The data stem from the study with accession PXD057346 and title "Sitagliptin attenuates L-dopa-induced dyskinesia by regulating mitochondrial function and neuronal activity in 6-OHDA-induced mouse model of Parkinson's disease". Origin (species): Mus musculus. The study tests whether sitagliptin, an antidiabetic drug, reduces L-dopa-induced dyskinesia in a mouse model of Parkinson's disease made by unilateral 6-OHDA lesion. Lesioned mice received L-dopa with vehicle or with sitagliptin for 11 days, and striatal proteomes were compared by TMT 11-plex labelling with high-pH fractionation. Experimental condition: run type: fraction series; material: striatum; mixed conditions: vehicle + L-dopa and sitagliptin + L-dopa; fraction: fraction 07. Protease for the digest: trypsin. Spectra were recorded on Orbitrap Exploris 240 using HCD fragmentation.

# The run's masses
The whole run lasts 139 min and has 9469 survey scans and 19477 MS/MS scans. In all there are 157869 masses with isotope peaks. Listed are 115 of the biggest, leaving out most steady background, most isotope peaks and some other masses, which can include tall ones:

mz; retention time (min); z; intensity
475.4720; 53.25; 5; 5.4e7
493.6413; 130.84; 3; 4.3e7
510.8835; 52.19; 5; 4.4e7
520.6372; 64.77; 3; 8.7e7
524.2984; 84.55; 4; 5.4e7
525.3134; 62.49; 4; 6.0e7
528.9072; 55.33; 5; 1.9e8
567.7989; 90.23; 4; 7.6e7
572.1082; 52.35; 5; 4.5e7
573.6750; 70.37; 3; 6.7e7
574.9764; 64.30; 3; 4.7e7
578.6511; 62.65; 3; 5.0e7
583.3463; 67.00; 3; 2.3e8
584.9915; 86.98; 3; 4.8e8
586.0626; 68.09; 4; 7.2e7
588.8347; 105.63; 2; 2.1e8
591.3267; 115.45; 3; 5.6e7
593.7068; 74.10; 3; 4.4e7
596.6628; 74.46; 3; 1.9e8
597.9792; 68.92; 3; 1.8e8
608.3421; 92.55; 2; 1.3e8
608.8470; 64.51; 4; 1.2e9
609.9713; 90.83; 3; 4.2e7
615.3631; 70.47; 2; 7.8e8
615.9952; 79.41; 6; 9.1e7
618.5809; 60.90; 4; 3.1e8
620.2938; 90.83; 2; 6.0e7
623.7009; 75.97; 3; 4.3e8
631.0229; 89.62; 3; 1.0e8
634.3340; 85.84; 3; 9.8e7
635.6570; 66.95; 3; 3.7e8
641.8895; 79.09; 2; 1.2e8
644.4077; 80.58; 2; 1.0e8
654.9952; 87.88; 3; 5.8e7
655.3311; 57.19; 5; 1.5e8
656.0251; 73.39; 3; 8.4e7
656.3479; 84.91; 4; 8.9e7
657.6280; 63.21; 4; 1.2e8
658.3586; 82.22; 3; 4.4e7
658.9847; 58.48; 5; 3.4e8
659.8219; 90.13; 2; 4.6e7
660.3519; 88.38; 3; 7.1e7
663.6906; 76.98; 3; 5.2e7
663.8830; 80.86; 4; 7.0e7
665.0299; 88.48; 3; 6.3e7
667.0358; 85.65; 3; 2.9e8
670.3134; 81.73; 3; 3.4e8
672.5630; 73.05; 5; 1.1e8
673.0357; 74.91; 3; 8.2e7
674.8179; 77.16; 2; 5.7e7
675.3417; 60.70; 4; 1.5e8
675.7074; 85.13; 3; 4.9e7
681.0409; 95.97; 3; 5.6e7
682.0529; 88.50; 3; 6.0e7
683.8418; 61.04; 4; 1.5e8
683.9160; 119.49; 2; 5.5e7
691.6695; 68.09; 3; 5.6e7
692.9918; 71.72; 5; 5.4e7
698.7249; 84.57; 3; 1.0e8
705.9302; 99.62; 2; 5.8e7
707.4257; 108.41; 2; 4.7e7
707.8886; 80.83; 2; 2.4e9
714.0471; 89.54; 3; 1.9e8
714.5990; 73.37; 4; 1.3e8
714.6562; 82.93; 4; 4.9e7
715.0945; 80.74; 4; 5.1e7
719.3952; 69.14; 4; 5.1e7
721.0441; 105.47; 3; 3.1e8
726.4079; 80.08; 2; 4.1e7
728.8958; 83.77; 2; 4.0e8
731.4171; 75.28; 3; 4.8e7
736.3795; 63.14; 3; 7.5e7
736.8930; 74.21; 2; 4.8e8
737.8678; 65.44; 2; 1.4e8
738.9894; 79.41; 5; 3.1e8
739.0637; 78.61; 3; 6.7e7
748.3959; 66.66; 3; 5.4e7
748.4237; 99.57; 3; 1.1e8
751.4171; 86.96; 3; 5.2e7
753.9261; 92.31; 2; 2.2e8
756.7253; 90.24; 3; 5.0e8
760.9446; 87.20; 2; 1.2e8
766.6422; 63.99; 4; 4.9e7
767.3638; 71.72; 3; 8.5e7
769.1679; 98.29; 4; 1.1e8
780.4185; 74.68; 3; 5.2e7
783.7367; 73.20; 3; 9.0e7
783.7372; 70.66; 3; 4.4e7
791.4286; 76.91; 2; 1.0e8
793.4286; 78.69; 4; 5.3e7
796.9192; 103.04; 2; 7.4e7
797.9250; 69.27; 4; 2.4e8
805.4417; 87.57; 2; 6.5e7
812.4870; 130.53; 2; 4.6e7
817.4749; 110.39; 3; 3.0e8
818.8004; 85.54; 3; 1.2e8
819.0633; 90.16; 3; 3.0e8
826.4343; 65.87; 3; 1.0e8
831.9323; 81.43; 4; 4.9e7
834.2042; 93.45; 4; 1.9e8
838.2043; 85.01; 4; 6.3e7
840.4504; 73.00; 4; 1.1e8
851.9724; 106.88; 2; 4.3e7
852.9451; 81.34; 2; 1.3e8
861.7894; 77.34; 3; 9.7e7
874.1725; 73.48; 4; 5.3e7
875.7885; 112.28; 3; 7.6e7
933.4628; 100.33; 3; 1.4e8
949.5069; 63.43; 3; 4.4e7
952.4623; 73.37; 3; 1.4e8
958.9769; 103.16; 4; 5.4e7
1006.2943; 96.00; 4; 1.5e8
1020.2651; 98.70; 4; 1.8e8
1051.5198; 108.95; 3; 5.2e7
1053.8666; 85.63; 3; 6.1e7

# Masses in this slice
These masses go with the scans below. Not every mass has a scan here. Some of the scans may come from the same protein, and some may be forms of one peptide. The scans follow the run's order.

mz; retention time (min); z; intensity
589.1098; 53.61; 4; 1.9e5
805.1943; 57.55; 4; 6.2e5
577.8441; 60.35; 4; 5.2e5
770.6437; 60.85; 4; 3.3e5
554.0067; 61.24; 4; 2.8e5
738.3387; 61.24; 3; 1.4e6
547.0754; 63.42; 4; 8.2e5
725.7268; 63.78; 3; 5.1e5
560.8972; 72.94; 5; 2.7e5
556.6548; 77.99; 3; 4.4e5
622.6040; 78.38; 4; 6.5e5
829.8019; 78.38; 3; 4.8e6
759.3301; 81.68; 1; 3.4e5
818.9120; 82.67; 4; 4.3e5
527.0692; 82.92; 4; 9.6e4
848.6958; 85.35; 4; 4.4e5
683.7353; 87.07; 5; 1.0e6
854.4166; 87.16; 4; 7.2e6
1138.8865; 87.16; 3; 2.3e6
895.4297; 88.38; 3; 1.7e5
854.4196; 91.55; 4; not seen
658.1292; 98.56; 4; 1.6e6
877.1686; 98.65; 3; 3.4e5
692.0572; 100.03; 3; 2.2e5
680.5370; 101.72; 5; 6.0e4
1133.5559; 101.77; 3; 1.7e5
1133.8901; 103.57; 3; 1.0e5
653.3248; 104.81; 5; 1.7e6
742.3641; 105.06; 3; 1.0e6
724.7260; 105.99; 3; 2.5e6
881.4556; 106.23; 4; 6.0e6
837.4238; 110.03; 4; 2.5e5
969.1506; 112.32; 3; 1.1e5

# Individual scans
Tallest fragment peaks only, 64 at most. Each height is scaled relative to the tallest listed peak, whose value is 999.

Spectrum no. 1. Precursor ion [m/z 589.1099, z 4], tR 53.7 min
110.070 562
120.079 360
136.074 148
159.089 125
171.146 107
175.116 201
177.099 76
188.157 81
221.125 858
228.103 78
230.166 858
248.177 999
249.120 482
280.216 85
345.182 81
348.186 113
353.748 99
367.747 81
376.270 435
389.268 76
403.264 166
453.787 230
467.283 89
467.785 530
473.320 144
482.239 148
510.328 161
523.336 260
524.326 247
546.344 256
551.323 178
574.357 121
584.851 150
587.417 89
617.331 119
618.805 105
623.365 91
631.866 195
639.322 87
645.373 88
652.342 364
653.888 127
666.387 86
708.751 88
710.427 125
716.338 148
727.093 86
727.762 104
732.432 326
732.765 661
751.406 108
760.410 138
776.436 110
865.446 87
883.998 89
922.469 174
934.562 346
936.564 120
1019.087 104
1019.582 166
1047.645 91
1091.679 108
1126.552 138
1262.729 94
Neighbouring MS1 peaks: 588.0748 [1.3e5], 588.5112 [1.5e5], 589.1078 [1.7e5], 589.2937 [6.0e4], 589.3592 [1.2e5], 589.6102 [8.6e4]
Suggested sequence: [TMT6plex]-K[TMT6plex]FAELQSPNK[TMT6plex]FK[TMT6plex]
Reliability: 99%
Protein: Cytosolic non-specific dipeptidase (Cndp2, Q9D1A2)
Peak assignments:
  230.166 cleaved tag
  467.785 b4²⁺
  376.270 y1
  120.079 imm(F)
  934.562 b4
  523.336 y2
  546.344 y5²⁺
  524.326 b5²⁺
  631.866 b7²⁺
  403.264 b3²⁺
  584.851 p-NH3⁴⁺
  653.888 y7²⁺
  710.427 y8²⁺
  1091.679 y5
  1262.729 b7
  1047.645 b5
  883.998 y11²⁺
  587.417 b1
  645.373 y7-NH3²⁺
  367.747 b2²⁺

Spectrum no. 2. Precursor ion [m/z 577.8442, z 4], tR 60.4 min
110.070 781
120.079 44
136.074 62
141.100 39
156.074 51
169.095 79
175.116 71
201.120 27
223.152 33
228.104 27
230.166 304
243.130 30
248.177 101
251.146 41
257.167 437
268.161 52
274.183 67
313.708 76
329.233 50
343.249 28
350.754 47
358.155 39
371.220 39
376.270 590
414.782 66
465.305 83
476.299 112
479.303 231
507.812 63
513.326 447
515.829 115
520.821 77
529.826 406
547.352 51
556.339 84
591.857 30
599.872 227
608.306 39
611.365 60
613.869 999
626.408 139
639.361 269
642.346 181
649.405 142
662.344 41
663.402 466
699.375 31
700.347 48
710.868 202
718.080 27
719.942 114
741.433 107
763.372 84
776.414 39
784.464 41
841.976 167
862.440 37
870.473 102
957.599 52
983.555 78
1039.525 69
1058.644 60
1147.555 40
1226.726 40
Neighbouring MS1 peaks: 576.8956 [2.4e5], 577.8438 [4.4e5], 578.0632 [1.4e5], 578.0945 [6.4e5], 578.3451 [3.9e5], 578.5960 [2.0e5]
Suggested sequence: [TMT6plex]-LK[TMT6plex]QETPAVLEDLHK[TMT6plex]
Reliability: 99%
Protein: Polyamine-transporting ATPase 13A3 (Atp13a3, Q5XF89)
Peak assignments:
  613.869 b7²⁺
  110.070 imm(H)
  376.270 y1
  663.402 b8²⁺
  513.326 y2
  257.167 y2²⁺
  529.826 b5²⁺
  230.166 cleaved tag
  479.303 b4²⁺
  841.976 b11²⁺
  626.408 y3
  719.942 b9²⁺
  741.433 y4
  870.473 y5
  169.095 internal PA
  983.555 y6
  520.821 b5-H2O²⁺
  313.708 y3²⁺
  414.782 b3²⁺
  1058.644 b5
  957.599 b4
  268.161 internal PAV
  350.754 b2²⁺
  251.146 internal LH
  784.464 b10²⁺
  1226.726 b7
  141.100 internal PA-CO
  358.155 internal LED
  371.220 y4²⁺
  223.152 internal LH-CO
  243.130 internal LE
  343.249 b1

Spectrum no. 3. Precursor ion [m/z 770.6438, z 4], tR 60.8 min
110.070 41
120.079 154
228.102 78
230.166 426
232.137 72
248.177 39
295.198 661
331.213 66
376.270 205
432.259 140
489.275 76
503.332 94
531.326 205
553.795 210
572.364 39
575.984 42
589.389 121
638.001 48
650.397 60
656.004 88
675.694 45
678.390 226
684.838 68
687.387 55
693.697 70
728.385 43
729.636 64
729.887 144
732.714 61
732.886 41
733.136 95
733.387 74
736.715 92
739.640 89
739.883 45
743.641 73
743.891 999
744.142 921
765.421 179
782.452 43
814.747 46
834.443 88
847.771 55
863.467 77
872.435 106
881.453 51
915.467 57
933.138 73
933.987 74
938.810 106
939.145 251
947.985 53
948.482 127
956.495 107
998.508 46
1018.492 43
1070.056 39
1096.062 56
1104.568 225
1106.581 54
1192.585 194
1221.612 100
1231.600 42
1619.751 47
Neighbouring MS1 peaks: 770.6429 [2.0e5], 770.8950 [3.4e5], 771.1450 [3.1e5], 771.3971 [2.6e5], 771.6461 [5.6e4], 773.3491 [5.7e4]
Suggested sequence: no peptide assigned

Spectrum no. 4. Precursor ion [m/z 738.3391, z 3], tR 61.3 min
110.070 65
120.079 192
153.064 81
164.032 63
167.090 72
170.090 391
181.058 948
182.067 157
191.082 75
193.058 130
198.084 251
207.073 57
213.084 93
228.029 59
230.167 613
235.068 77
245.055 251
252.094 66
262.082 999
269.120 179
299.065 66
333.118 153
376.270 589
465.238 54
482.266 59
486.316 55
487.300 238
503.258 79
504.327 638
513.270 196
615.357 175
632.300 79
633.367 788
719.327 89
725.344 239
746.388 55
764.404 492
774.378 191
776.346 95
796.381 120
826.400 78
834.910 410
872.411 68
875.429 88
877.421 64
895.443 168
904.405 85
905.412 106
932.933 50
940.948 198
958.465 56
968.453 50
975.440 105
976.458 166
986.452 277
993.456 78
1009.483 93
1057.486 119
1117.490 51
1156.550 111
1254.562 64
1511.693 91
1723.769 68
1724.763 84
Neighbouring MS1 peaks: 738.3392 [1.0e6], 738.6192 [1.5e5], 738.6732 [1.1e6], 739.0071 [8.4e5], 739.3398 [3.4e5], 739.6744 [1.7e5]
Suggested sequence: NM[Oxidation]APDLRQDFNMMEQK[TMT6plex]
Reliability: 99%
Protein: Alpha-adducin (Add1, Q9QYC0)
Peak assignments:
  262.082 b2
  633.367 y3
  504.327 y2
  230.167 cleaved tag
  376.270 y1
  764.404 y4
  834.910 y11²⁺
  245.055 b2-NH3
  198.084 b2-CH4SO
  725.344 internal PDLRQD
  487.300 y2-NH3
  940.948 y13²⁺
  513.270 internal DLRQ
  120.079 imm(F)
  269.120 b3-CH4SO
  615.357 y3-H2O
  895.443 y5
  976.458 y14²⁺
  333.118 b3
  1156.550 y7
  213.084 internal PD
  1009.483 y6
  826.400 y11-NH3²⁺
  993.456 b9-CH4SO
  1254.562 b11-CH4SO
  482.266 internal PDLR
  486.316 y2-H2O

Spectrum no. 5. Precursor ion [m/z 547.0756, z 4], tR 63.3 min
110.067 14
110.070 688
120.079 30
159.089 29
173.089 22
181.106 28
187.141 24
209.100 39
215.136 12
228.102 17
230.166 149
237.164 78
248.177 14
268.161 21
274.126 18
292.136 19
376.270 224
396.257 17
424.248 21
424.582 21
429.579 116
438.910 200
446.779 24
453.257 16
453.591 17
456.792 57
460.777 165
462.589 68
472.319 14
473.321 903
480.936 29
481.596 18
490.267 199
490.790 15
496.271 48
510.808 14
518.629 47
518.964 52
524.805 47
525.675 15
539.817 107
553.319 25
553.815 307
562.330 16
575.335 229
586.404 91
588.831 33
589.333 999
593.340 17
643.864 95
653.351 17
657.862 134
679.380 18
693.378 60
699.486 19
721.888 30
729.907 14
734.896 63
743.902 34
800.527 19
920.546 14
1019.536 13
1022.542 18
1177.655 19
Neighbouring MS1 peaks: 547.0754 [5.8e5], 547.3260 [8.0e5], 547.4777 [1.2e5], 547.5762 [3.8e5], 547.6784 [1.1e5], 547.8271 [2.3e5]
Suggested sequence: [TMT6plex]-FGK[TMT6plex]EWAHATIIPK[TMT6plex]
Reliability: 99%
Protein: Serine/threonine-protein phosphatase 2A 65 kDa regulatory subunit A alpha isoform (Ppp2r1a, Q76MZ3)
Peak assignments:
  589.333 b6²⁺
  473.321 y2
  110.070 imm(H)
  553.815 b5²⁺
  376.270 y1
  438.910 b7³⁺
  460.777 b4²⁺
  230.166 cleaved tag
  657.862 b7²⁺
  586.404 y3
  237.164 y2²⁺
  462.589 b8³⁺
  734.896 b9-H2O²⁺
  693.378 b8²⁺
  496.271 b9³⁺
  209.100 internal AH
  743.902 b9²⁺
  120.079 imm(F)
  159.089 imm(W)
  181.106 internal AH-CO
  187.141 internal TI-CO
  173.089 internal AT
  1177.655 b6
  800.527 y5
  699.486 y4
  396.257 b3²⁺
  920.546 b4
  215.136 internal TI

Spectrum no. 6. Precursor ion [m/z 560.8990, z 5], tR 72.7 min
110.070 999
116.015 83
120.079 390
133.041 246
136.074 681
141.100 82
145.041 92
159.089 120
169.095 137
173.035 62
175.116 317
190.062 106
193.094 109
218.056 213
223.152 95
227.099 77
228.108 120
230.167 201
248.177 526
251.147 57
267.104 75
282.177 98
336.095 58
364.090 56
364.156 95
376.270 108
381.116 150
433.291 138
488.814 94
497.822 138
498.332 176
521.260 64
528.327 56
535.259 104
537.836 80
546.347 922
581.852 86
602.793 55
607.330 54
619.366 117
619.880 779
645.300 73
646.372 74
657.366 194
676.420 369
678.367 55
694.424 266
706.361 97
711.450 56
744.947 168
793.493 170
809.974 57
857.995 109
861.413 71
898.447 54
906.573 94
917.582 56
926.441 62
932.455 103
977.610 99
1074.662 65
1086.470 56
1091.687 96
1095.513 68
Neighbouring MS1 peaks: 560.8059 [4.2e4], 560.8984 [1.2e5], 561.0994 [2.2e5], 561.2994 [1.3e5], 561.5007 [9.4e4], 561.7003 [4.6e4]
Suggested sequence: [TMT6plex]-C[Carbamidomethyl]GYAGSNFPEHIFPALVGRPIIR
Reliability: 90%
Protein: Actin-related protein 2 (Actr2, P61161)
Peak assignments:
  110.070 imm(H)
  546.347 y10²⁺
  619.880 y11²⁺
  136.074 imm(Y)
  120.079 imm(F)
  676.420 y12²⁺
  175.116 y1
  694.424 y6-NH3
  133.041 imm(C(cam))
  230.167 cleaved tag
  498.332 y4
  793.493 y7-NH3
  744.947 y13²⁺
  497.822 y9²⁺
  169.095 internal PA
  857.995 y15²⁺
  977.610 y9-NH3
  282.177 internal PAL
  1091.687 y10
  364.156 internal PEH
  223.152 internal HI-CO
  906.573 y8-NH3
  141.100 internal PA-CO
  537.836 y10-NH3²⁺
  227.099 internal PE
  267.104 internal EH
  1074.662 y10-NH3
  251.147 internal HI
  711.450 y6
  1086.470 b8

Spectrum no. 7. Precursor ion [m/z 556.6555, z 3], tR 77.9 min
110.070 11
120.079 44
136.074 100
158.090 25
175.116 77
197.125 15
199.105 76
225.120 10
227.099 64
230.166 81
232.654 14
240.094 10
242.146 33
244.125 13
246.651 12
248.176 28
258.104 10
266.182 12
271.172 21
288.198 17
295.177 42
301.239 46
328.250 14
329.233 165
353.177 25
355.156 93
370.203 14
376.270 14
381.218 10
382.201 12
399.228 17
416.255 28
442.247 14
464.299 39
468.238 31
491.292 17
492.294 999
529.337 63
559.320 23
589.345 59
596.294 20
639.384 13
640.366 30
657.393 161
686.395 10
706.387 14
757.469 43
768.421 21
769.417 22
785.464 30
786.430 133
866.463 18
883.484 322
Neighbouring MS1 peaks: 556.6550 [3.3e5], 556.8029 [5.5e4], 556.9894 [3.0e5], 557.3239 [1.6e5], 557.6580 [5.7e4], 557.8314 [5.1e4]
Suggested sequence: [TMT6plex]-VYPPVPEQLQLR
Reliability: 99%
Protein: Zinc finger SWIM domain-containing protein 8 (Zswim8, Q3UHH1)
Peak assignments:
  492.294 b2
  883.484 y7
  329.233 b1
  657.393 y5
  786.430 y6
  136.074 imm(Y)
  355.156 internal PEQ
  230.166 cleaved tag
  175.116 y1
  199.105 internal PE-CO
  227.099 internal PE
  529.337 y4
  589.345 b3
  301.239 a1
  757.469 a5
  464.299 a2
  242.146 internal QL
  468.238 internal PEQL
  785.464 b5
  640.366 y5-NH3
  416.255 y3
  158.090 y1-NH3
  768.421 y6-H2O
  271.172 y2-NH3
  596.294 internal PEQLQ
  866.463 y7-NH3
  288.198 y2
  399.228 y3-NH3
  197.125 internal PV
  370.203 internal QLQ
  442.247 y7²⁺
  686.395 b4
  240.094 internal EQ-H2O
  258.104 internal EQ

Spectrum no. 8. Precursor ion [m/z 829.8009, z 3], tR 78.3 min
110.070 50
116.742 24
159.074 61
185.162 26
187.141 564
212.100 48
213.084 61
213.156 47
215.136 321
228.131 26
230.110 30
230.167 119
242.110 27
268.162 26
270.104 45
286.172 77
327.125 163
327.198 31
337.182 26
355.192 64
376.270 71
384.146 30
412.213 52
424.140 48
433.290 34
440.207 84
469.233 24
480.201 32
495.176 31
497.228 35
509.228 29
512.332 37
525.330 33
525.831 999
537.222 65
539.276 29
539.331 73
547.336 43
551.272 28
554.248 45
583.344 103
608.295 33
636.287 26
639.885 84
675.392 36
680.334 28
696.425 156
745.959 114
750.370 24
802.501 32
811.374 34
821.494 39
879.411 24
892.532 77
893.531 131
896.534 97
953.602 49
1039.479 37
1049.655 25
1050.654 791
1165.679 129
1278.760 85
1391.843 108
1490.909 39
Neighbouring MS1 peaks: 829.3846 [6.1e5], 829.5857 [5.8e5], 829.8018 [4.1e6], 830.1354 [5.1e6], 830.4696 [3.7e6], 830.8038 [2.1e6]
Suggested sequence: TLASAGGPDNLVLLDPGK[TMT6plex]YK[TMT6plex]
Reliability: 99%
Protein: Alpha-adducin (Add1, Q9QYC0)
Peak assignments:
  525.831 y5²⁺
  1050.654 y5
  187.141 a2
  215.136 b2
  327.125 internal PDN
  696.425 y8²⁺
  1165.679 y6
  230.167 cleaved tag
  745.959 y9²⁺
  1391.843 y8
  583.344 y6²⁺
  1278.760 y7
  440.207 internal PDNL
  639.885 y7²⁺
  286.172 b3
  539.331 y2
  376.270 y1
  355.192 b4-H2O
  159.074 internal AS
  213.084 internal PD
  953.602 y4
  212.100 internal GGP
  213.156 internal LV
  270.104 internal GPD
  1490.909 y9
  512.332 internal PGK[TMT6plex]
  675.392 internal PGK[TMT6plex]Y
  802.501 y10²⁺
  327.198 internal NLV
  230.110 internal ASA
  384.146 internal GPDN
  539.276 internal PDNLV
  185.162 internal LV-CO
  268.162 b3-H2O
  228.131 internal NL

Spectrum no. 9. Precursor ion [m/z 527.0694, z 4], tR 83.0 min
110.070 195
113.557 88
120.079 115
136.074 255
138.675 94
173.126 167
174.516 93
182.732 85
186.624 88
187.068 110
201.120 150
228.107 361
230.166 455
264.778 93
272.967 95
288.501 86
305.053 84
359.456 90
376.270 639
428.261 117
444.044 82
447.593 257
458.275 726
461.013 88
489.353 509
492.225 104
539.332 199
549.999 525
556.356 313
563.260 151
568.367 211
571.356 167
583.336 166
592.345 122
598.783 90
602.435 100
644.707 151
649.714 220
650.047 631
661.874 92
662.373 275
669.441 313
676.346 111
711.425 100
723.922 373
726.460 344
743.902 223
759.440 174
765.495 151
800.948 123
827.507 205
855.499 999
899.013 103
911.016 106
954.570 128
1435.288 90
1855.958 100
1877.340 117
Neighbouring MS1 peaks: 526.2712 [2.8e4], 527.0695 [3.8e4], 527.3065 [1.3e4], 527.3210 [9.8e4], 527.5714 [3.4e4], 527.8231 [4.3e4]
Suggested sequence: [TMT6plex]-LDIAGRDITRYLIK[TMT6plex]
Reliability: 99%
Protein: Actin-related protein 2 (Actr2, P61161)
Peak assignments:
  458.275 b2
  376.270 y1
  549.999 y12³⁺
  489.353 y2
  230.166 cleaved tag
  723.922 y10-NH3²⁺
  662.373 b10-NH3²⁺
  447.593 b10³⁺
  136.074 imm(Y)
  743.902 b11-NH3²⁺
  568.367 y7²⁺
  759.440 y11-NH3²⁺
  571.356 b3
  765.495 y4
  428.261 b6²⁺
  602.435 y3
  661.874 b10-H2O²⁺

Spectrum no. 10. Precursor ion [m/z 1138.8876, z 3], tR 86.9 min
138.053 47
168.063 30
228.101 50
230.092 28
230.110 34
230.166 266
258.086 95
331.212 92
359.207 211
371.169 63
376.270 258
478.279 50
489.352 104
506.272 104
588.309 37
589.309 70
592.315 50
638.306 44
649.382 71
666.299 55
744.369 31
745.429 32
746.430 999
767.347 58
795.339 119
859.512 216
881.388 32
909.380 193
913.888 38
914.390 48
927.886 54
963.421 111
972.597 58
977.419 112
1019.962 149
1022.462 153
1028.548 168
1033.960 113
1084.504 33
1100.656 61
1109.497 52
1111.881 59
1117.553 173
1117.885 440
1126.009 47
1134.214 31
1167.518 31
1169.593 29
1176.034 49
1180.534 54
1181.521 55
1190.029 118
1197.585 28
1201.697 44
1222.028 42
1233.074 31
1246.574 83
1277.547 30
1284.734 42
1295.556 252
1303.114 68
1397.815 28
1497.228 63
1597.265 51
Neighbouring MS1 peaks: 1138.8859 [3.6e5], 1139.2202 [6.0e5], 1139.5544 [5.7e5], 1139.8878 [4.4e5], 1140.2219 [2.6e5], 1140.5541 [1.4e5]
Suggested sequence: [TMT6plex]-EFC[Carbamidomethyl]ENLSADC[Carbamidomethyl]RENVIM[Oxidation]TQILPC[Carbamidomethyl]IK[TMT6plex]
Reliability: 99%
Protein: Serine/threonine-protein phosphatase 2A 65 kDa regulatory subunit A alpha isoform (Ppp2r1a, Q76MZ3)
Peak assignments:
  746.430 y4
  1117.885 p-CH4SO³⁺ isotope
  230.166 cleaved tag
  376.270 y1
  1295.556 b9
  859.512 y5
  359.207 b1
  909.380 b5
  1117.553 p-CH4SO³⁺
  1022.462 b6
  795.339 b4
  1033.960 b15²⁺
  977.419 b14²⁺
  489.352 y2
  506.272 b2
  258.086 internal PC[Carbamidomethyl]
  331.212 a1
  649.382 y3
  371.169 internal LPC[Carbamidomethyl]
  1100.656 y7
  972.597 y6
  767.347 a4
  666.299 b3
  927.886 b13²⁺
  1180.534 b8
  1109.497 b7
  478.279 a2
  638.306 a3
  1201.697 y8
  1222.028 b18²⁺
  1284.734 y9-CH4SO
  230.110 internal TQ
  881.388 a5
  1277.547 b9-H2O
  230.092 internal PC[Carbamidomethyl]-CO
  1397.815 y10-CH4SO

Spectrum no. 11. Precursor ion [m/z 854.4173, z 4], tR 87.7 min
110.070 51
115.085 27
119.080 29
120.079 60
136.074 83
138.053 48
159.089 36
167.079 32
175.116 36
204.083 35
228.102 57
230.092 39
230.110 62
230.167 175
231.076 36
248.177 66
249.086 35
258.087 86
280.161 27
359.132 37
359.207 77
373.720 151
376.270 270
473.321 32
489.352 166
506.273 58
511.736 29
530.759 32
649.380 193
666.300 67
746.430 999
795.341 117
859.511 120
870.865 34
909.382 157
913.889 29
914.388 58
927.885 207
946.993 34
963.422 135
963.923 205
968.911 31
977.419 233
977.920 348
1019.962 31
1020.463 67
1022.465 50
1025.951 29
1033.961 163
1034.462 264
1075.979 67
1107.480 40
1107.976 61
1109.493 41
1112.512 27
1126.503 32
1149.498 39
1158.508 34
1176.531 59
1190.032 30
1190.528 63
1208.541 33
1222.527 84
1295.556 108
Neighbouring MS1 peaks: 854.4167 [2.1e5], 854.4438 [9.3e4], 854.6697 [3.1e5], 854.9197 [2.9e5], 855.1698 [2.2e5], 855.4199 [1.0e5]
Same neutral mass as scan 10, at another charge. Recurring here: scan 10's b13²⁺, b14²⁺, b15²⁺, y1, y2, y3, y4 and y5.
Suggested sequence: [TMT6plex]-EFC[Carbamidomethyl]ENLSADC[Carbamidomethyl]RENVIM[Oxidation]TQILPC[Carbamidomethyl]IK[TMT6plex]
Reliability: 99%
Protein: Serine/threonine-protein phosphatase 2A 65 kDa regulatory subunit A alpha isoform (Ppp2r1a, Q76MZ3)
Peak assignments:
  746.430 y4
  977.920 b14²⁺ isotope
  376.270 y1
  1034.462 b15²⁺ isotope
  977.419 b14²⁺
  927.885 b13²⁺
  649.380 y3
  230.167 cleaved tag
  489.352 y2
  1033.961 b15²⁺
  909.382 b5
  373.720 y4²⁺
  859.511 y5
  795.341 b4
  1295.556 b9
  258.087 internal PC[Carbamidomethyl]
  359.207 b1
  666.300 b3
  230.110 internal TQ
  1107.976 b16²⁺ isotope
  120.079 imm(F)
  506.273 b2
  1022.465 b6
  1109.493 b7
  1107.480 b16²⁺
  230.092 internal PC[Carbamidomethyl]-CO
  231.076 internal M[Oxidation]T-H2O
  249.086 internal M[Oxidation]T
  870.865 b12²⁺
  968.911 b14-NH3²⁺

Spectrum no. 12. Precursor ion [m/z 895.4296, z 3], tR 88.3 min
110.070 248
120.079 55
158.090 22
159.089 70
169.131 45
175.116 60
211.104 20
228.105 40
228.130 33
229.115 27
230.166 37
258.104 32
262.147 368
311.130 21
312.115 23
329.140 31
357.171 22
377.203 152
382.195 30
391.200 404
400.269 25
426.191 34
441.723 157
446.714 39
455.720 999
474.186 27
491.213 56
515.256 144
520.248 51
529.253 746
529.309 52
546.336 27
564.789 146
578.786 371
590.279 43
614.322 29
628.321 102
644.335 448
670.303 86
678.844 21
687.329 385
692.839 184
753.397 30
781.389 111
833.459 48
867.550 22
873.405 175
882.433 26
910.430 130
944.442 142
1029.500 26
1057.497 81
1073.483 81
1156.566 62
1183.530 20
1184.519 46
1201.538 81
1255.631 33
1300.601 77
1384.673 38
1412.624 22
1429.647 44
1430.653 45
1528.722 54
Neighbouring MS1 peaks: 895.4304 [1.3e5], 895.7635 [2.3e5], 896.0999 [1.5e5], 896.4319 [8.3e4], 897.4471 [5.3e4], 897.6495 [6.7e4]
Suggested sequence: [TMT6plex]-GLEDHEFVVEVQEAWPVGGDSR
Reliability: 99%
Protein: Growth factor receptor-bound protein 7 (Grb7, Q03160)
Peak assignments:
  455.720 b6²⁺
  529.253 b7²⁺
  644.335 b4
  391.200 b5²⁺
  687.329 y7
  578.786 b8²⁺
  262.147 y2
  110.070 imm(H)
  692.839 b10²⁺
  873.405 y8
  944.442 y9
  910.430 b6
  781.389 b5
  628.321 b9²⁺
  670.303 y7-NH3
  1073.483 y10
  1057.497 b7
  1201.538 y11
  1300.601 y12
  159.089 imm(W)
  1156.566 b8
  175.116 y1
  491.213 y5
  120.079 imm(F)
  1528.722 y14
  529.309 b3
  520.248 b7-H2O²⁺
  1184.519 y11-NH3
  1430.653 y13 isotope
  1429.647 y13
  590.279 y6
  446.714 b6-H2O²⁺
  1384.673 b10
  230.166 cleaved tag
  426.191 internal PVGGD
  228.130 internal VQ
  1255.631 b9
  258.104 internal QE
  329.140 internal QEA
  753.397 a5
  382.195 b5-H2O²⁺
  229.115 internal VE
  474.186 y5-NH3
  1029.500 a7
  882.433 a6
  400.269 b2
  357.171 internal EVQ
  158.090 y1-NH3
  1412.624 y13-NH3
  311.130 internal QEA-H2O
  211.104 internal VE-H2O
  1183.530 y11-H2O

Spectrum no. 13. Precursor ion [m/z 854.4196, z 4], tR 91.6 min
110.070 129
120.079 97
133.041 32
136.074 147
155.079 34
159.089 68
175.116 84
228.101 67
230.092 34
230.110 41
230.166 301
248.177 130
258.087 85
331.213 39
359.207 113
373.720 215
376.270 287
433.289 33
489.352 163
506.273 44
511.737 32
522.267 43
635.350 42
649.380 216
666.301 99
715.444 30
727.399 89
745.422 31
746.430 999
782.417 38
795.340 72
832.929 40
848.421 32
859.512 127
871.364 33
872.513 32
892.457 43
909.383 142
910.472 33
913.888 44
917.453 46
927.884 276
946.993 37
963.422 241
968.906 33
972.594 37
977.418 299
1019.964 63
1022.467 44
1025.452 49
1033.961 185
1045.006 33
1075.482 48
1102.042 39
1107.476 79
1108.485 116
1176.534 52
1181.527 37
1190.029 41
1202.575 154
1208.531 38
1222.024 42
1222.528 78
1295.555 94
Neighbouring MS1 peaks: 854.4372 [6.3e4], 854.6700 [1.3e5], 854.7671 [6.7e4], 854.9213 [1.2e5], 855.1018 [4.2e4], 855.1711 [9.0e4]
Same neutral mass as scan 10, at another charge, but 5 min later. Recurring here: that scan's b15²⁺, b18²⁺, y1, y2, y3, y4, y5 and y6.
Suggested sequence: [TMT6plex]-EFC[Carbamidomethyl]ENLSADC[Carbamidomethyl]RENVIM[Oxidation]TQILPC[Carbamidomethyl]IK[TMT6plex]
Reliability: 99%
Protein: Serine/threonine-protein phosphatase 2A 65 kDa regulatory subunit A alpha isoform (Ppp2r1a, Q76MZ3)
Peak assignments:
  746.430 y4
  230.166 cleaved tag
  977.418 b14²⁺
  376.270 y1
  927.884 b13²⁺
  649.380 y3
  373.720 y4²⁺
  1033.961 b15²⁺
  489.352 y2
  909.383 b5
  859.512 y5
  359.207 b1
  666.301 b3
  120.079 imm(F)
  1295.555 b9
  258.087 internal PC[Carbamidomethyl]
  1107.476 b16²⁺
  1222.528 b18²⁺ isotope
  795.340 b4
  1025.452 b15-NH3²⁺
  1022.467 b6
  506.273 b2
  1222.024 b18²⁺
  230.110 internal TQ
  331.213 a1
  972.594 y6
  230.092 internal PC[Carbamidomethyl]-CO
  968.906 b14-NH3²⁺
  133.041 imm(C(cam))

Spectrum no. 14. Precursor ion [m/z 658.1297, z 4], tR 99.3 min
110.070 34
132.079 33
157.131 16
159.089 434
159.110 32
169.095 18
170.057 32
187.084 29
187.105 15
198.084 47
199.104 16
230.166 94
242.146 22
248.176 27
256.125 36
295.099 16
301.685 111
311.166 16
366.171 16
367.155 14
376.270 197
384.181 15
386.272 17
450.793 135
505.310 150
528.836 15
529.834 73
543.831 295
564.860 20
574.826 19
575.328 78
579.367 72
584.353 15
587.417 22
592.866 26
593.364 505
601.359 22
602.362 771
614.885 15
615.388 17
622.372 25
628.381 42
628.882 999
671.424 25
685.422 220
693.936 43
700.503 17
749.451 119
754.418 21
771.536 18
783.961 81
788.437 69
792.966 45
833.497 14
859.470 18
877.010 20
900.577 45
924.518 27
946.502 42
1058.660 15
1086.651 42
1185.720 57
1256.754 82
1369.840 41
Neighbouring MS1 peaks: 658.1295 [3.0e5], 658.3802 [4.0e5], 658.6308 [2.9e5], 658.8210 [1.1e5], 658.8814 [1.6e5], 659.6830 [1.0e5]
Suggested sequence: [TMT6plex]-K[TMT6plex]LAEWVAIQSVSAWPEK[TMT6plex]
Reliability: 99%
Protein: Cytosolic non-specific dipeptidase (Cndp2, Q9D1A2)
Peak assignments:
  628.882 b7²⁺
  602.362 y3
  593.364 b6²⁺
  159.089 imm(W)
  543.831 b5²⁺
  685.422 b8²⁺
  376.270 y1
  505.310 y2
  450.793 b4²⁺
  749.451 b9²⁺
  301.685 y3²⁺
  230.166 cleaved tag
  1256.754 b7
  783.961 b10-H2O²⁺
  788.437 y4
  1185.720 b6
  900.577 b4
  792.966 b10²⁺
  1086.651 b5
  946.502 y6
  1369.840 b8
  159.110 internal SV-CO
  587.417 b1
  242.146 internal IQ
  877.010 b12-H2O²⁺
  169.095 internal SV-H2O
  859.470 y5
  771.536 b3
  386.272 b3²⁺
  700.503 b2
  584.353 y3-H2O
  1058.660 a5
  187.105 internal SV
  833.497 b11-H2O²⁺

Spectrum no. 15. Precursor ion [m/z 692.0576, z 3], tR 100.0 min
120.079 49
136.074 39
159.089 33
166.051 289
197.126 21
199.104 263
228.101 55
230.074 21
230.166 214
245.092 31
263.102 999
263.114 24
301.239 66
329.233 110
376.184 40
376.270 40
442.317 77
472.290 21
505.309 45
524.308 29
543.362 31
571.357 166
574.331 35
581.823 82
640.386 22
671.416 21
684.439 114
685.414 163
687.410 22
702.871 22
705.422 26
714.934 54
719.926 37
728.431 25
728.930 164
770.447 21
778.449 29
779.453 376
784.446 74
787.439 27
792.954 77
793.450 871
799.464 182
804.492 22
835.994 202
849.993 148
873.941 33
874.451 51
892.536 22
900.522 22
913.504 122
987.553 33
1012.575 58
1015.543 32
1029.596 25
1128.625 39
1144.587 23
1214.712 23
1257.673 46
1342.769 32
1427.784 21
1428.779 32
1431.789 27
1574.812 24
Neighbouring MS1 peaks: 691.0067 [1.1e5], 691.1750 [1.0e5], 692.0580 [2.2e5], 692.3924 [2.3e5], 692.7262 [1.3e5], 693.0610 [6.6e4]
Suggested sequence: [TMT6plex]-VLELDNVK[TMT6plex]SEIIPM[Oxidation]
Reliability: 99%
Protein: Serine/threonine-protein phosphatase 2A 65 kDa regulatory subunit A alpha isoform (Ppp2r1a, Q76MZ3)
Peak assignments:
  263.102 y2
  793.450 b10²⁺
  166.051 y1
  199.104 y2-CH4SO
  230.166 cleaved tag
  799.464 b5
  571.357 b3
  728.930 b9²⁺
  685.414 b8²⁺
  849.993 b11²⁺
  913.504 b6
  684.439 b4
  329.233 b1
  442.317 b2
  784.446 b10-H2O²⁺
  301.239 a1
  1012.575 b7
  376.184 y3
  719.926 b9-H2O²⁺
  574.331 internal K[TMT6plex]SE
  245.092 y2-H2O
  543.362 a3
  687.410 internal K[TMT6plex]SEI
  230.074 internal DN

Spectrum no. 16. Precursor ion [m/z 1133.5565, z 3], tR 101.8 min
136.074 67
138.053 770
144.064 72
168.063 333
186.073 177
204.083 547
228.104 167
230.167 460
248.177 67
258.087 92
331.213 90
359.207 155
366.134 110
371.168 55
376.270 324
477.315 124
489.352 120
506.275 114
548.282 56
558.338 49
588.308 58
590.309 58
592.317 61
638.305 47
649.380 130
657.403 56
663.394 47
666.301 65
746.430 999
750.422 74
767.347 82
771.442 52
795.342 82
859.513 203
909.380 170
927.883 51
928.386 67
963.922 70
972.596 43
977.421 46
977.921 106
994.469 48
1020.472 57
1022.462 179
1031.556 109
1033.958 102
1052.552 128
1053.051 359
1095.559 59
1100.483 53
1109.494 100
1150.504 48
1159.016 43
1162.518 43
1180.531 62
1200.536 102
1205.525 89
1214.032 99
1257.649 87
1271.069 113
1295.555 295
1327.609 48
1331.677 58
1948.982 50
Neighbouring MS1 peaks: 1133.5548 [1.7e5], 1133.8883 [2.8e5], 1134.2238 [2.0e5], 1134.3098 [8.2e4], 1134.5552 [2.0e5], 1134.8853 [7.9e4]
Relative to scan 11, the neutral mass is about 15.99 Da lighter. Shared peaks include scan 11's b13²⁺, b14²⁺, b15²⁺, y1, y2, y3, y4 and y5.
Suggested sequence: [TMT6plex]-EFC[Carbamidomethyl]ENLSADC[Carbamidomethyl]RENVIMTQILPC[Carbamidomethyl]IK[TMT6plex]
Reliability: 99%
Protein: Serine/threonine-protein phosphatase 2A 65 kDa regulatory subunit A alpha isoform (Ppp2r1a, Q76MZ3)
Peak assignments:
  746.430 y4
  230.167 cleaved tag
  376.270 y1
  1295.555 b9
  859.513 y5
  1022.462 b6
  909.380 b5
  359.207 b1
  649.380 y3
  1052.552 y15²⁺
  489.352 y2
  506.275 b2
  1033.958 b15²⁺
  1109.494 b7
  1214.032 b18²⁺
  258.087 internal PC[Carbamidomethyl]
  331.213 a1
  1205.525 b18-NH3²⁺
  795.342 b4
  767.347 a4
  928.386 b13²⁺ isotope
  666.301 b3
  1180.531 b8
  371.168 internal LPC[Carbamidomethyl]
  927.883 b13²⁺
  994.469 a6
  638.305 a3
  977.421 b14²⁺
  972.596 y6
  1162.518 b8-H2O

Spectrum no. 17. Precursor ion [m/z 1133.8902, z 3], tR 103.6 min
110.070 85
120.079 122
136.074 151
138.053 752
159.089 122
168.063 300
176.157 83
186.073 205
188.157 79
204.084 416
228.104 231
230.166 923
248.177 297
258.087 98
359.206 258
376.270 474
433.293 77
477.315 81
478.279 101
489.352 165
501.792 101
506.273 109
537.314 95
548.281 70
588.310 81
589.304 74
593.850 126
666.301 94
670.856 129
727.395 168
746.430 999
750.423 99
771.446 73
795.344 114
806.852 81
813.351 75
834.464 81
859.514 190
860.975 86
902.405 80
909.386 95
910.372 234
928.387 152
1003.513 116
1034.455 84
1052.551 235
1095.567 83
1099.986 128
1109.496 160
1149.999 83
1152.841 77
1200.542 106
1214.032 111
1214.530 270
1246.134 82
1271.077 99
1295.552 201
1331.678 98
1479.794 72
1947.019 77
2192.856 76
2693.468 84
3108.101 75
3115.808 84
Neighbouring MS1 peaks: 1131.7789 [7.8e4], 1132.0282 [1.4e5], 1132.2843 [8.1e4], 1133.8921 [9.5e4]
Against scan 16, this peptide measures about 1.00 Da heavier. The peaks in common include scan 16's b4, b5, b7, b9, y1, y2, y4 and y5. Shifted by that mass, divided by the ion's charge: scan 16's b13²⁺ to 928.387, b15²⁺ to 1034.455, b18²⁺ to 1214.530.
Suggested sequence: [TMT6plex]-EFC[Carbamidomethyl]ENLSADC[Carbamidomethyl]REN[Deamidated]VIMTQILPC[Carbamidomethyl]IK[TMT6plex]
Reliability: 80%
Protein: Serine/threonine-protein phosphatase 2A 65 kDa regulatory subunit A alpha isoform (Ppp2r1a, Q76MZ3), if the peptide is right
Peak assignments:
  746.430 y4
  230.166 cleaved tag
  376.270 y1
  1214.530 b18²⁺
  359.206 b1
  1295.552 b9
  859.514 y5
  489.352 y2
  1109.496 b7
  928.387 b13²⁺
  1099.986 b16²⁺
  120.079 imm(F)
  795.344 b4
  506.273 b2
  478.279 a2
  1271.077 b19²⁺
  909.386 b5
  666.301 b3
  1034.455 b15²⁺
  1246.134 y19²⁺

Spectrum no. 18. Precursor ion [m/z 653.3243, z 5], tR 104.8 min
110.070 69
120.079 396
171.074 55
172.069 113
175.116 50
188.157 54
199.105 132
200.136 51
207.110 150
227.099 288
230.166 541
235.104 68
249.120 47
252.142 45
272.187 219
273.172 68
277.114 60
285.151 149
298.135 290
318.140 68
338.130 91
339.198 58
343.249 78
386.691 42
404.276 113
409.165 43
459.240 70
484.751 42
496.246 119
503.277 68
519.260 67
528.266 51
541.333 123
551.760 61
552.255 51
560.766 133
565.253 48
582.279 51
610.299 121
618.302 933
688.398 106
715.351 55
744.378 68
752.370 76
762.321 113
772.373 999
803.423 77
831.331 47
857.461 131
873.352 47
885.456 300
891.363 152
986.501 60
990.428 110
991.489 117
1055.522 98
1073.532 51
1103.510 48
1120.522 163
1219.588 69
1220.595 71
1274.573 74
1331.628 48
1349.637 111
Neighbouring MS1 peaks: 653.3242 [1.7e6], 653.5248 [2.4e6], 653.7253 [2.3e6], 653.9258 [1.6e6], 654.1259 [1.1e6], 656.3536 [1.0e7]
Suggested sequence: unassigned

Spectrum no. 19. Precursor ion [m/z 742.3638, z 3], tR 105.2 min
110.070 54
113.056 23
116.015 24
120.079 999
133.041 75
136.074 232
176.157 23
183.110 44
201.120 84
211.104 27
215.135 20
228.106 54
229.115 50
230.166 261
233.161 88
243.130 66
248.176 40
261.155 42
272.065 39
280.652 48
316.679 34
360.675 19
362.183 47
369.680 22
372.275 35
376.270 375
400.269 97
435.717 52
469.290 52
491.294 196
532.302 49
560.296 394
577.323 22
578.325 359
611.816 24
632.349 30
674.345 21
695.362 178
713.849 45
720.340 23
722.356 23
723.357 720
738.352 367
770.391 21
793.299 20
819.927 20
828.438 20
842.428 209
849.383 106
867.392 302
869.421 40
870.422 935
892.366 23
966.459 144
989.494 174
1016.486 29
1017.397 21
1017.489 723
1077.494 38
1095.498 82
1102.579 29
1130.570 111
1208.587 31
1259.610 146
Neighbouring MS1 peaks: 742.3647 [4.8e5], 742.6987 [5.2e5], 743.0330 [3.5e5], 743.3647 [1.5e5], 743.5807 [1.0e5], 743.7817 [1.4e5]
Suggested sequence: [TMT6plex]-GIC[Carbamidomethyl]YFFIEVEC[Carbamidomethyl]SDK[TMT6plex]
Reliability: 99%
Protein: Cytosolic non-specific dipeptidase (Cndp2, Q9D1A2)
Peak assignments:
  120.079 imm(F)
  870.422 b5
  1017.489 b6
  723.357 b4
  560.296 b3
  376.270 y1
  738.352 y4
  578.325 y3
  867.392 y5
  230.166 cleaved tag
  136.074 imm(Y)
  842.428 a5
  491.294 y2
  695.362 a4
  989.494 a6
  1259.610 b8
  966.459 y6
  1130.570 b7
  849.383 y5-H2O
  400.269 b2
  233.161 internal FI-CO
  201.120 internal EV-CO
  1095.498 y7
  133.041 imm(C(cam))
  243.130 internal IE
  229.115 internal EV
  532.302 a3
  261.155 internal FI
  1077.494 y7-H2O
  372.275 a2
  1208.587 y8
  1102.579 a7
  211.104 internal EV-H2O
  720.340 y4-H2O
  369.680 y4²⁺
  215.135 internal IE-CO
  360.675 y4-H2O²⁺

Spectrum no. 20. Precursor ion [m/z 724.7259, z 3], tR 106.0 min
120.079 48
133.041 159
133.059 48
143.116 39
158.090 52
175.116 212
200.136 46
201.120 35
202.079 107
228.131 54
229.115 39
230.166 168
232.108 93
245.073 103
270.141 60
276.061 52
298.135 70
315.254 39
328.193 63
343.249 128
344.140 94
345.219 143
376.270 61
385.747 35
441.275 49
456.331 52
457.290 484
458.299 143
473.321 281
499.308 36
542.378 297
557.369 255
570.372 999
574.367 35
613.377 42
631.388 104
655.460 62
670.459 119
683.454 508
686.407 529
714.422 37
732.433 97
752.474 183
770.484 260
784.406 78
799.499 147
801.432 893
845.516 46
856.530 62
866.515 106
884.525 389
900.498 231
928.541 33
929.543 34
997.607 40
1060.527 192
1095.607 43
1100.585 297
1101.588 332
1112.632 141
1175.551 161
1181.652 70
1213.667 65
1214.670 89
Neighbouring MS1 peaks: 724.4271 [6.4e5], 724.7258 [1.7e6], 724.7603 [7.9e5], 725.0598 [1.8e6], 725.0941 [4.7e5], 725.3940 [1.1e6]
Suggested sequence: [TMT6plex]-LNIISNLDC[Carbamidomethyl]VN[Deamidated]EVIGIR
Reliability: 99%
Protein: Serine/threonine-protein phosphatase 2A 65 kDa regulatory subunit A alpha isoform (Ppp2r1a, Q76MZ3) (or a close relative)
Peak assignments:
  570.372 b3
  801.432 y7
  686.407 y6
  683.454 b4
  457.290 b2
  884.525 b6
  542.378 a3
  770.484 b5
  557.369 y5
  900.498 y8
  175.116 y1
  1060.527 y9
  752.474 b5-H2O
  230.166 cleaved tag
  1175.551 y10
  133.041 imm(C(cam))
  458.299 y4
  345.219 y3
  1112.632 b8
  343.249 b1
  202.079 internal SN
  866.515 b6-H2O
  245.073 internal N[Deamidated]E
  344.140 internal VN[Deamidated]E
  784.406 y7-NH3
  328.193 y3-NH3
  856.530 a6
  655.460 a4
  228.131 internal NI
  276.061 internal DC[Carbamidomethyl]
  158.090 y1-NH3
  441.275 y4-NH3
  200.136 internal NI-CO
  1095.607 b8-NH3
  997.607 b7
  315.254 a1
  229.115 internal LD
  201.120 internal IS

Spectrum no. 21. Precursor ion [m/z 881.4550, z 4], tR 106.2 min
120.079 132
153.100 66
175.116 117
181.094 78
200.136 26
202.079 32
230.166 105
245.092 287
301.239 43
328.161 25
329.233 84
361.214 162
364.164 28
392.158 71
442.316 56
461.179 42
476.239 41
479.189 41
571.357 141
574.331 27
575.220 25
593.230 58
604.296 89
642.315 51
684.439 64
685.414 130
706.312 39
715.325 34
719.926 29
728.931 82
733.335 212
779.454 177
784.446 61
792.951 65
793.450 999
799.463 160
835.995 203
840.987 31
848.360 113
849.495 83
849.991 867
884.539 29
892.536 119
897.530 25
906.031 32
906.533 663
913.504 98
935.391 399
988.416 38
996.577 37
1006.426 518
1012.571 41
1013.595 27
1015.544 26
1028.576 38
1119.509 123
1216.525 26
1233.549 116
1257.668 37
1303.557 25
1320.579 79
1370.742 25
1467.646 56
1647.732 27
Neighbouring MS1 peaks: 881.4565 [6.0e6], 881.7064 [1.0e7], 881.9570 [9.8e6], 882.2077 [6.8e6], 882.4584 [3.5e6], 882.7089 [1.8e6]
Against scan 15, the neutral mass is about 1448.64 Da heavier. The peaks in common include scan 15's b4, b5, b6, b7, b8²⁺, b9²⁺, b10²⁺ and b11²⁺.
Suggested sequence: [TMT6plex]-VLELDNVK[TMT6plex]SEIIPM[Oxidation]FSNLASDEQDSVR
Reliability: 99%
Protein: Serine/threonine-protein phosphatase 2A 65 kDa regulatory subunit A alpha isoform (Ppp2r1a, Q76MZ3)
Peak assignments:
  793.450 b10²⁺
  849.991 b11²⁺
  906.533 b12²⁺
  1006.426 y9
  935.391 y8
  245.092 internal PM[Oxidation]
  733.335 y6
  361.214 y3
  799.463 b5
  571.357 b3
  120.079 imm(F)
  685.414 b8²⁺
  1119.509 y10
  175.116 y1
  1233.549 y11
  848.360 y7
  230.166 cleaved tag
  913.504 b6
  604.296 y5
  329.233 b1
  728.931 b9²⁺
  1320.579 y12
  392.158 internal PM[Oxidation]F
  684.439 b4
  784.446 b10-H2O²⁺
  593.230 internal PM[Oxidation]FSN
  1467.646 y13
  442.316 b2
  301.239 a1
  1012.571 b7
  479.189 internal PM[Oxidation]FS
  476.239 y4
  706.312 internal PM[Oxidation]FSNL
  988.416 y9-H2O
  1028.576 b14²⁺
  715.325 y6-H2O
  202.079 internal SN
  840.987 b11-H2O²⁺
  719.926 b9-H2O²⁺
  574.331 internal K[TMT6plex]SE
  1647.732 y15-CH4SO
  1216.525 y11-NH3
  897.530 b12-H2O²⁺
  1303.557 y12-NH3

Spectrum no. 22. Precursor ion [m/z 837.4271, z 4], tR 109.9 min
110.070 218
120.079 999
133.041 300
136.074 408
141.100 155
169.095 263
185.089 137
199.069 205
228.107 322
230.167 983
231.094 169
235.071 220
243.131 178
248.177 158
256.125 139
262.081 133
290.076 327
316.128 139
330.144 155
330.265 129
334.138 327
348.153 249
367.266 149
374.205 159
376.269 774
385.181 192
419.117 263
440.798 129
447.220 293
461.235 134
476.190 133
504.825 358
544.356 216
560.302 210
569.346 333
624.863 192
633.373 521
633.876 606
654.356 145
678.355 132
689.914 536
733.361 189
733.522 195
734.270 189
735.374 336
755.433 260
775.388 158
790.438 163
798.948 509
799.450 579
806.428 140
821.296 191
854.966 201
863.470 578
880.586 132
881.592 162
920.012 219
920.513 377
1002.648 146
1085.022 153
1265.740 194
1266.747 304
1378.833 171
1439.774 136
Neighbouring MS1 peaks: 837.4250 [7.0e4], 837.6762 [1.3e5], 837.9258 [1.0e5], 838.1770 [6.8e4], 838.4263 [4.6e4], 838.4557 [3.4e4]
Suggested sequence: VSM[Oxidation]ILQSPAFC[Carbamidomethyl]EELESMIQEQFK[TMT6plex]K[TMT6plex]
Reliability: 99%
Protein: Alpha-adducin (Add1, Q9QYC0)
Peak assignments:
  120.079 imm(F)
  230.167 cleaved tag
  376.269 y1
  633.876 y6²⁺ isotope
  799.450 y9²⁺ isotope
  863.470 y10²⁺
  689.914 y7²⁺
  633.373 y6²⁺
  798.948 y9²⁺
  920.513 y11²⁺ isotope
  504.825 y4²⁺
  569.346 y5²⁺
  290.076 internal C[Carbamidomethyl]E
  334.138 b3
  133.041 imm(C(cam))
  447.220 b4
  169.095 b2-H2O
  419.117 internal C[Carbamidomethyl]EE
  755.433 y8²⁺
  348.153 internal SM[Oxidation]I
  235.071 internal SM[Oxidation]
  920.012 y11²⁺
  560.302 b5
  733.522 y2
  1265.740 y6
  624.863 y6-NH3²⁺
  734.270 internal PAFC[Carbamidomethyl]EE
  243.131 internal EL
  1378.833 y7
  790.438 y9-NH3²⁺
  374.205 internal M[Oxidation]IL
  775.388 b7
  330.144 internal SM[Oxidation]I-H2O
  367.266 y2²⁺
  316.128 b3-H2O
  256.125 internal SPA
  185.089 internal SP
  461.235 internal SM[Oxidation]IL
  262.081 internal C[Carbamidomethyl]E-CO
  476.190 internal PAFC[Carbamidomethyl]
  880.586 y3
  440.798 y3²⁺

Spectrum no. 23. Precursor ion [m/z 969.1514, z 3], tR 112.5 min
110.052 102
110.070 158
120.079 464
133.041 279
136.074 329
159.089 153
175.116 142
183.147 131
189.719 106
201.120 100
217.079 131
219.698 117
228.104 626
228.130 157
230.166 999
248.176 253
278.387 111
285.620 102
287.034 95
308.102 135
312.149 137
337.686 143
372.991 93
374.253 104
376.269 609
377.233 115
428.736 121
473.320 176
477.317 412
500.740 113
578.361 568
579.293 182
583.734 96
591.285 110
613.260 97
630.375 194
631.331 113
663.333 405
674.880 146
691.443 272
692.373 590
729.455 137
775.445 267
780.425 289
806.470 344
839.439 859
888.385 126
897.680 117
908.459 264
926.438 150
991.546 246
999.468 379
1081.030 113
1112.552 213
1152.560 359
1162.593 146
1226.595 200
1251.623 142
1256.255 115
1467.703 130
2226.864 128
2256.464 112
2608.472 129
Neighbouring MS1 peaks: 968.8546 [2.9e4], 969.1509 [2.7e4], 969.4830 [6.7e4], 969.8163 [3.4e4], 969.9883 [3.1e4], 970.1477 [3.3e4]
Suggested sequence: [TMT6plex]-M[Oxidation]TTLFC[Carbamidomethyl]INVLSEVC[Carbamidomethyl]GQ[Deamidated]DITTK[TMT6plex]
Reliability: 95%
Protein: Serine/threonine-protein phosphatase 2A 65 kDa regulatory subunit A alpha isoform (Ppp2r1a, Q76MZ3)
Peak assignments:
  230.166 cleaved tag
  839.439 b5
  376.269 y1
  692.373 b4
  578.361 y3
  120.079 imm(F)
  477.317 y2
  999.468 b6
  1152.560 y8
  806.470 y5
  133.041 imm(C(cam))
  691.443 y4
  775.445 b5-CH4SO
  1112.552 b7
  1226.595 b8
  579.293 b3
  1162.593 b8-CH4SO
  1251.623 y9
  1467.703 y11

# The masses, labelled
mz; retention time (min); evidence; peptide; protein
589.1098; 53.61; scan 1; [TMT6plex]-K[TMT6plex]FAELQSPNK[TMT6plex]FK[TMT6plex]; Cndp2
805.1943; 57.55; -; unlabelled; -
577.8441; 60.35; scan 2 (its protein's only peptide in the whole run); [TMT6plex]-LK[TMT6plex]QETPAVLEDLHK[TMT6plex]; Atp13a3 (rests on one peptide)
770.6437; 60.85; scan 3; unlabelled; -
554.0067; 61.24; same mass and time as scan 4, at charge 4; NM[Oxidation]APDLRQDFNMMEQK[TMT6plex]; Add1
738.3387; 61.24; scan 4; NM[Oxidation]APDLRQDFNMMEQK[TMT6plex]; Add1
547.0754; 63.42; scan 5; [TMT6plex]-FGK[TMT6plex]EWAHATIIPK[TMT6plex]; Ppp2r1a
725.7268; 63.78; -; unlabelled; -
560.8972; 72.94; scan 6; [TMT6plex]-C[Carbamidomethyl]GYAGSNFPEHIFPALVGRPIIR; Actr2
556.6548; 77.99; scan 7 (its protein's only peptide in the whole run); [TMT6plex]-VYPPVPEQLQLR; Zswim8 (rests on one peptide)
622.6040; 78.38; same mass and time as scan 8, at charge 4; TLASAGGPDNLVLLDPGK[TMT6plex]YK[TMT6plex]; Add1
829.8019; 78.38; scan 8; TLASAGGPDNLVLLDPGK[TMT6plex]YK[TMT6plex]; Add1
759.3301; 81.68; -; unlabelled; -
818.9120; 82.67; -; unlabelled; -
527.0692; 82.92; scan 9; [TMT6plex]-LDIAGRDITRYLIK[TMT6plex]; Actr2
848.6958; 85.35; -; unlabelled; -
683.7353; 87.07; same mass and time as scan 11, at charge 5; [TMT6plex]-EFC[Carbamidomethyl]ENLSADC[Carbamidomethyl]RENVIM[Oxidation]TQILPC[Carbamidomethyl]IK[TMT6plex]; Ppp2r1a
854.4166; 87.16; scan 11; [TMT6plex]-EFC[Carbamidomethyl]ENLSADC[Carbamidomethyl]RENVIM[Oxidation]TQILPC[Carbamidomethyl]IK[TMT6plex]; Ppp2r1a
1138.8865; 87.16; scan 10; [TMT6plex]-EFC[Carbamidomethyl]ENLSADC[Carbamidomethyl]RENVIM[Oxidation]TQILPC[Carbamidomethyl]IK[TMT6plex]; Ppp2r1a
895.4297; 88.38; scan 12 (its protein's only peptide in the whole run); [TMT6plex]-GLEDHEFVVEVQEAWPVGGDSR; Grb7 (rests on one peptide)
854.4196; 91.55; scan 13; [TMT6plex]-EFC[Carbamidomethyl]ENLSADC[Carbamidomethyl]RENVIM[Oxidation]TQILPC[Carbamidomethyl]IK[TMT6plex]; Ppp2r1a
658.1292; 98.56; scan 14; [TMT6plex]-K[TMT6plex]LAEWVAIQSVSAWPEK[TMT6plex]; Cndp2
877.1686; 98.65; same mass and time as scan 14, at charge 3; [TMT6plex]-K[TMT6plex]LAEWVAIQSVSAWPEK[TMT6plex]; Cndp2
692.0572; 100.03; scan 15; [TMT6plex]-VLELDNVK[TMT6plex]SEIIPM[Oxidation]; Ppp2r1a
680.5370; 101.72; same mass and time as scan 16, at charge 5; [TMT6plex]-EFC[Carbamidomethyl]ENLSADC[Carbamidomethyl]RENVIMTQILPC[Carbamidomethyl]IK[TMT6plex]; Ppp2r1a
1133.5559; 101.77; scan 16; [TMT6plex]-EFC[Carbamidomethyl]ENLSADC[Carbamidomethyl]RENVIMTQILPC[Carbamidomethyl]IK[TMT6plex]; Ppp2r1a
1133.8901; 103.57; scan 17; [TMT6plex]-EFC[Carbamidomethyl]ENLSADC[Carbamidomethyl]REN[Deamidated]VIMTQILPC[Carbamidomethyl]IK[TMT6plex] (uncertain); Ppp2r1a, if the peptide is right
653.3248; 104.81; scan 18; unlabelled; -
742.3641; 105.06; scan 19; [TMT6plex]-GIC[Carbamidomethyl]YFFIEVEC[Carbamidomethyl]SDK[TMT6plex]; Cndp2
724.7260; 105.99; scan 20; [TMT6plex]-LNIISNLDC[Carbamidomethyl]VN[Deamidated]EVIGIR; Ppp2r1a (or a close relative)
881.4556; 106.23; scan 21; [TMT6plex]-VLELDNVK[TMT6plex]SEIIPM[Oxidation]FSNLASDEQDSVR; Ppp2r1a
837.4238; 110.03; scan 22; VSM[Oxidation]ILQSPAFC[Carbamidomethyl]EELESMIQEQFK[TMT6plex]K[TMT6plex]; Add1
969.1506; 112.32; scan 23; [TMT6plex]-M[Oxidation]TTLFC[Carbamidomethyl]INVLSEVC[Carbamidomethyl]GQ[Deamidated]DITTK[TMT6plex]; Ppp2r1a

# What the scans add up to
- Scans 1, 14 and 19: 3 peptides of Cytosolic non-specific dipeptidase (Cndp2, Q9D1A2). These scans cover residues 21-37, 212-225 and 364-375 of its 475 residues.
- Scans 4, 8 and 22: 3 peptides of Alpha-adducin (Add1, Q9QYC0). These scans cover residues 40-55, 58-81 and 331-350 of its 735 residues.
- Scans 5, 10, 11, 13, 15, 16, 20, 21 and 23: 6 peptides of Serine/threonine-protein phosphatase 2A 65 kDa regulatory subunit A alpha isoform (Ppp2r1a, Q76MZ3). These scans cover residues 195-221, 308-331, 382-398, 473-485 and 499-519 of its 589 residues. 1 of the peptides could also come from a close relative. Scan 17 may belong here too.
- Scans 6 and 9: 2 peptides of Actin-related protein 2 (Actr2, P61161). These scans cover residues 20-42 and 182-195 of its 394 residues.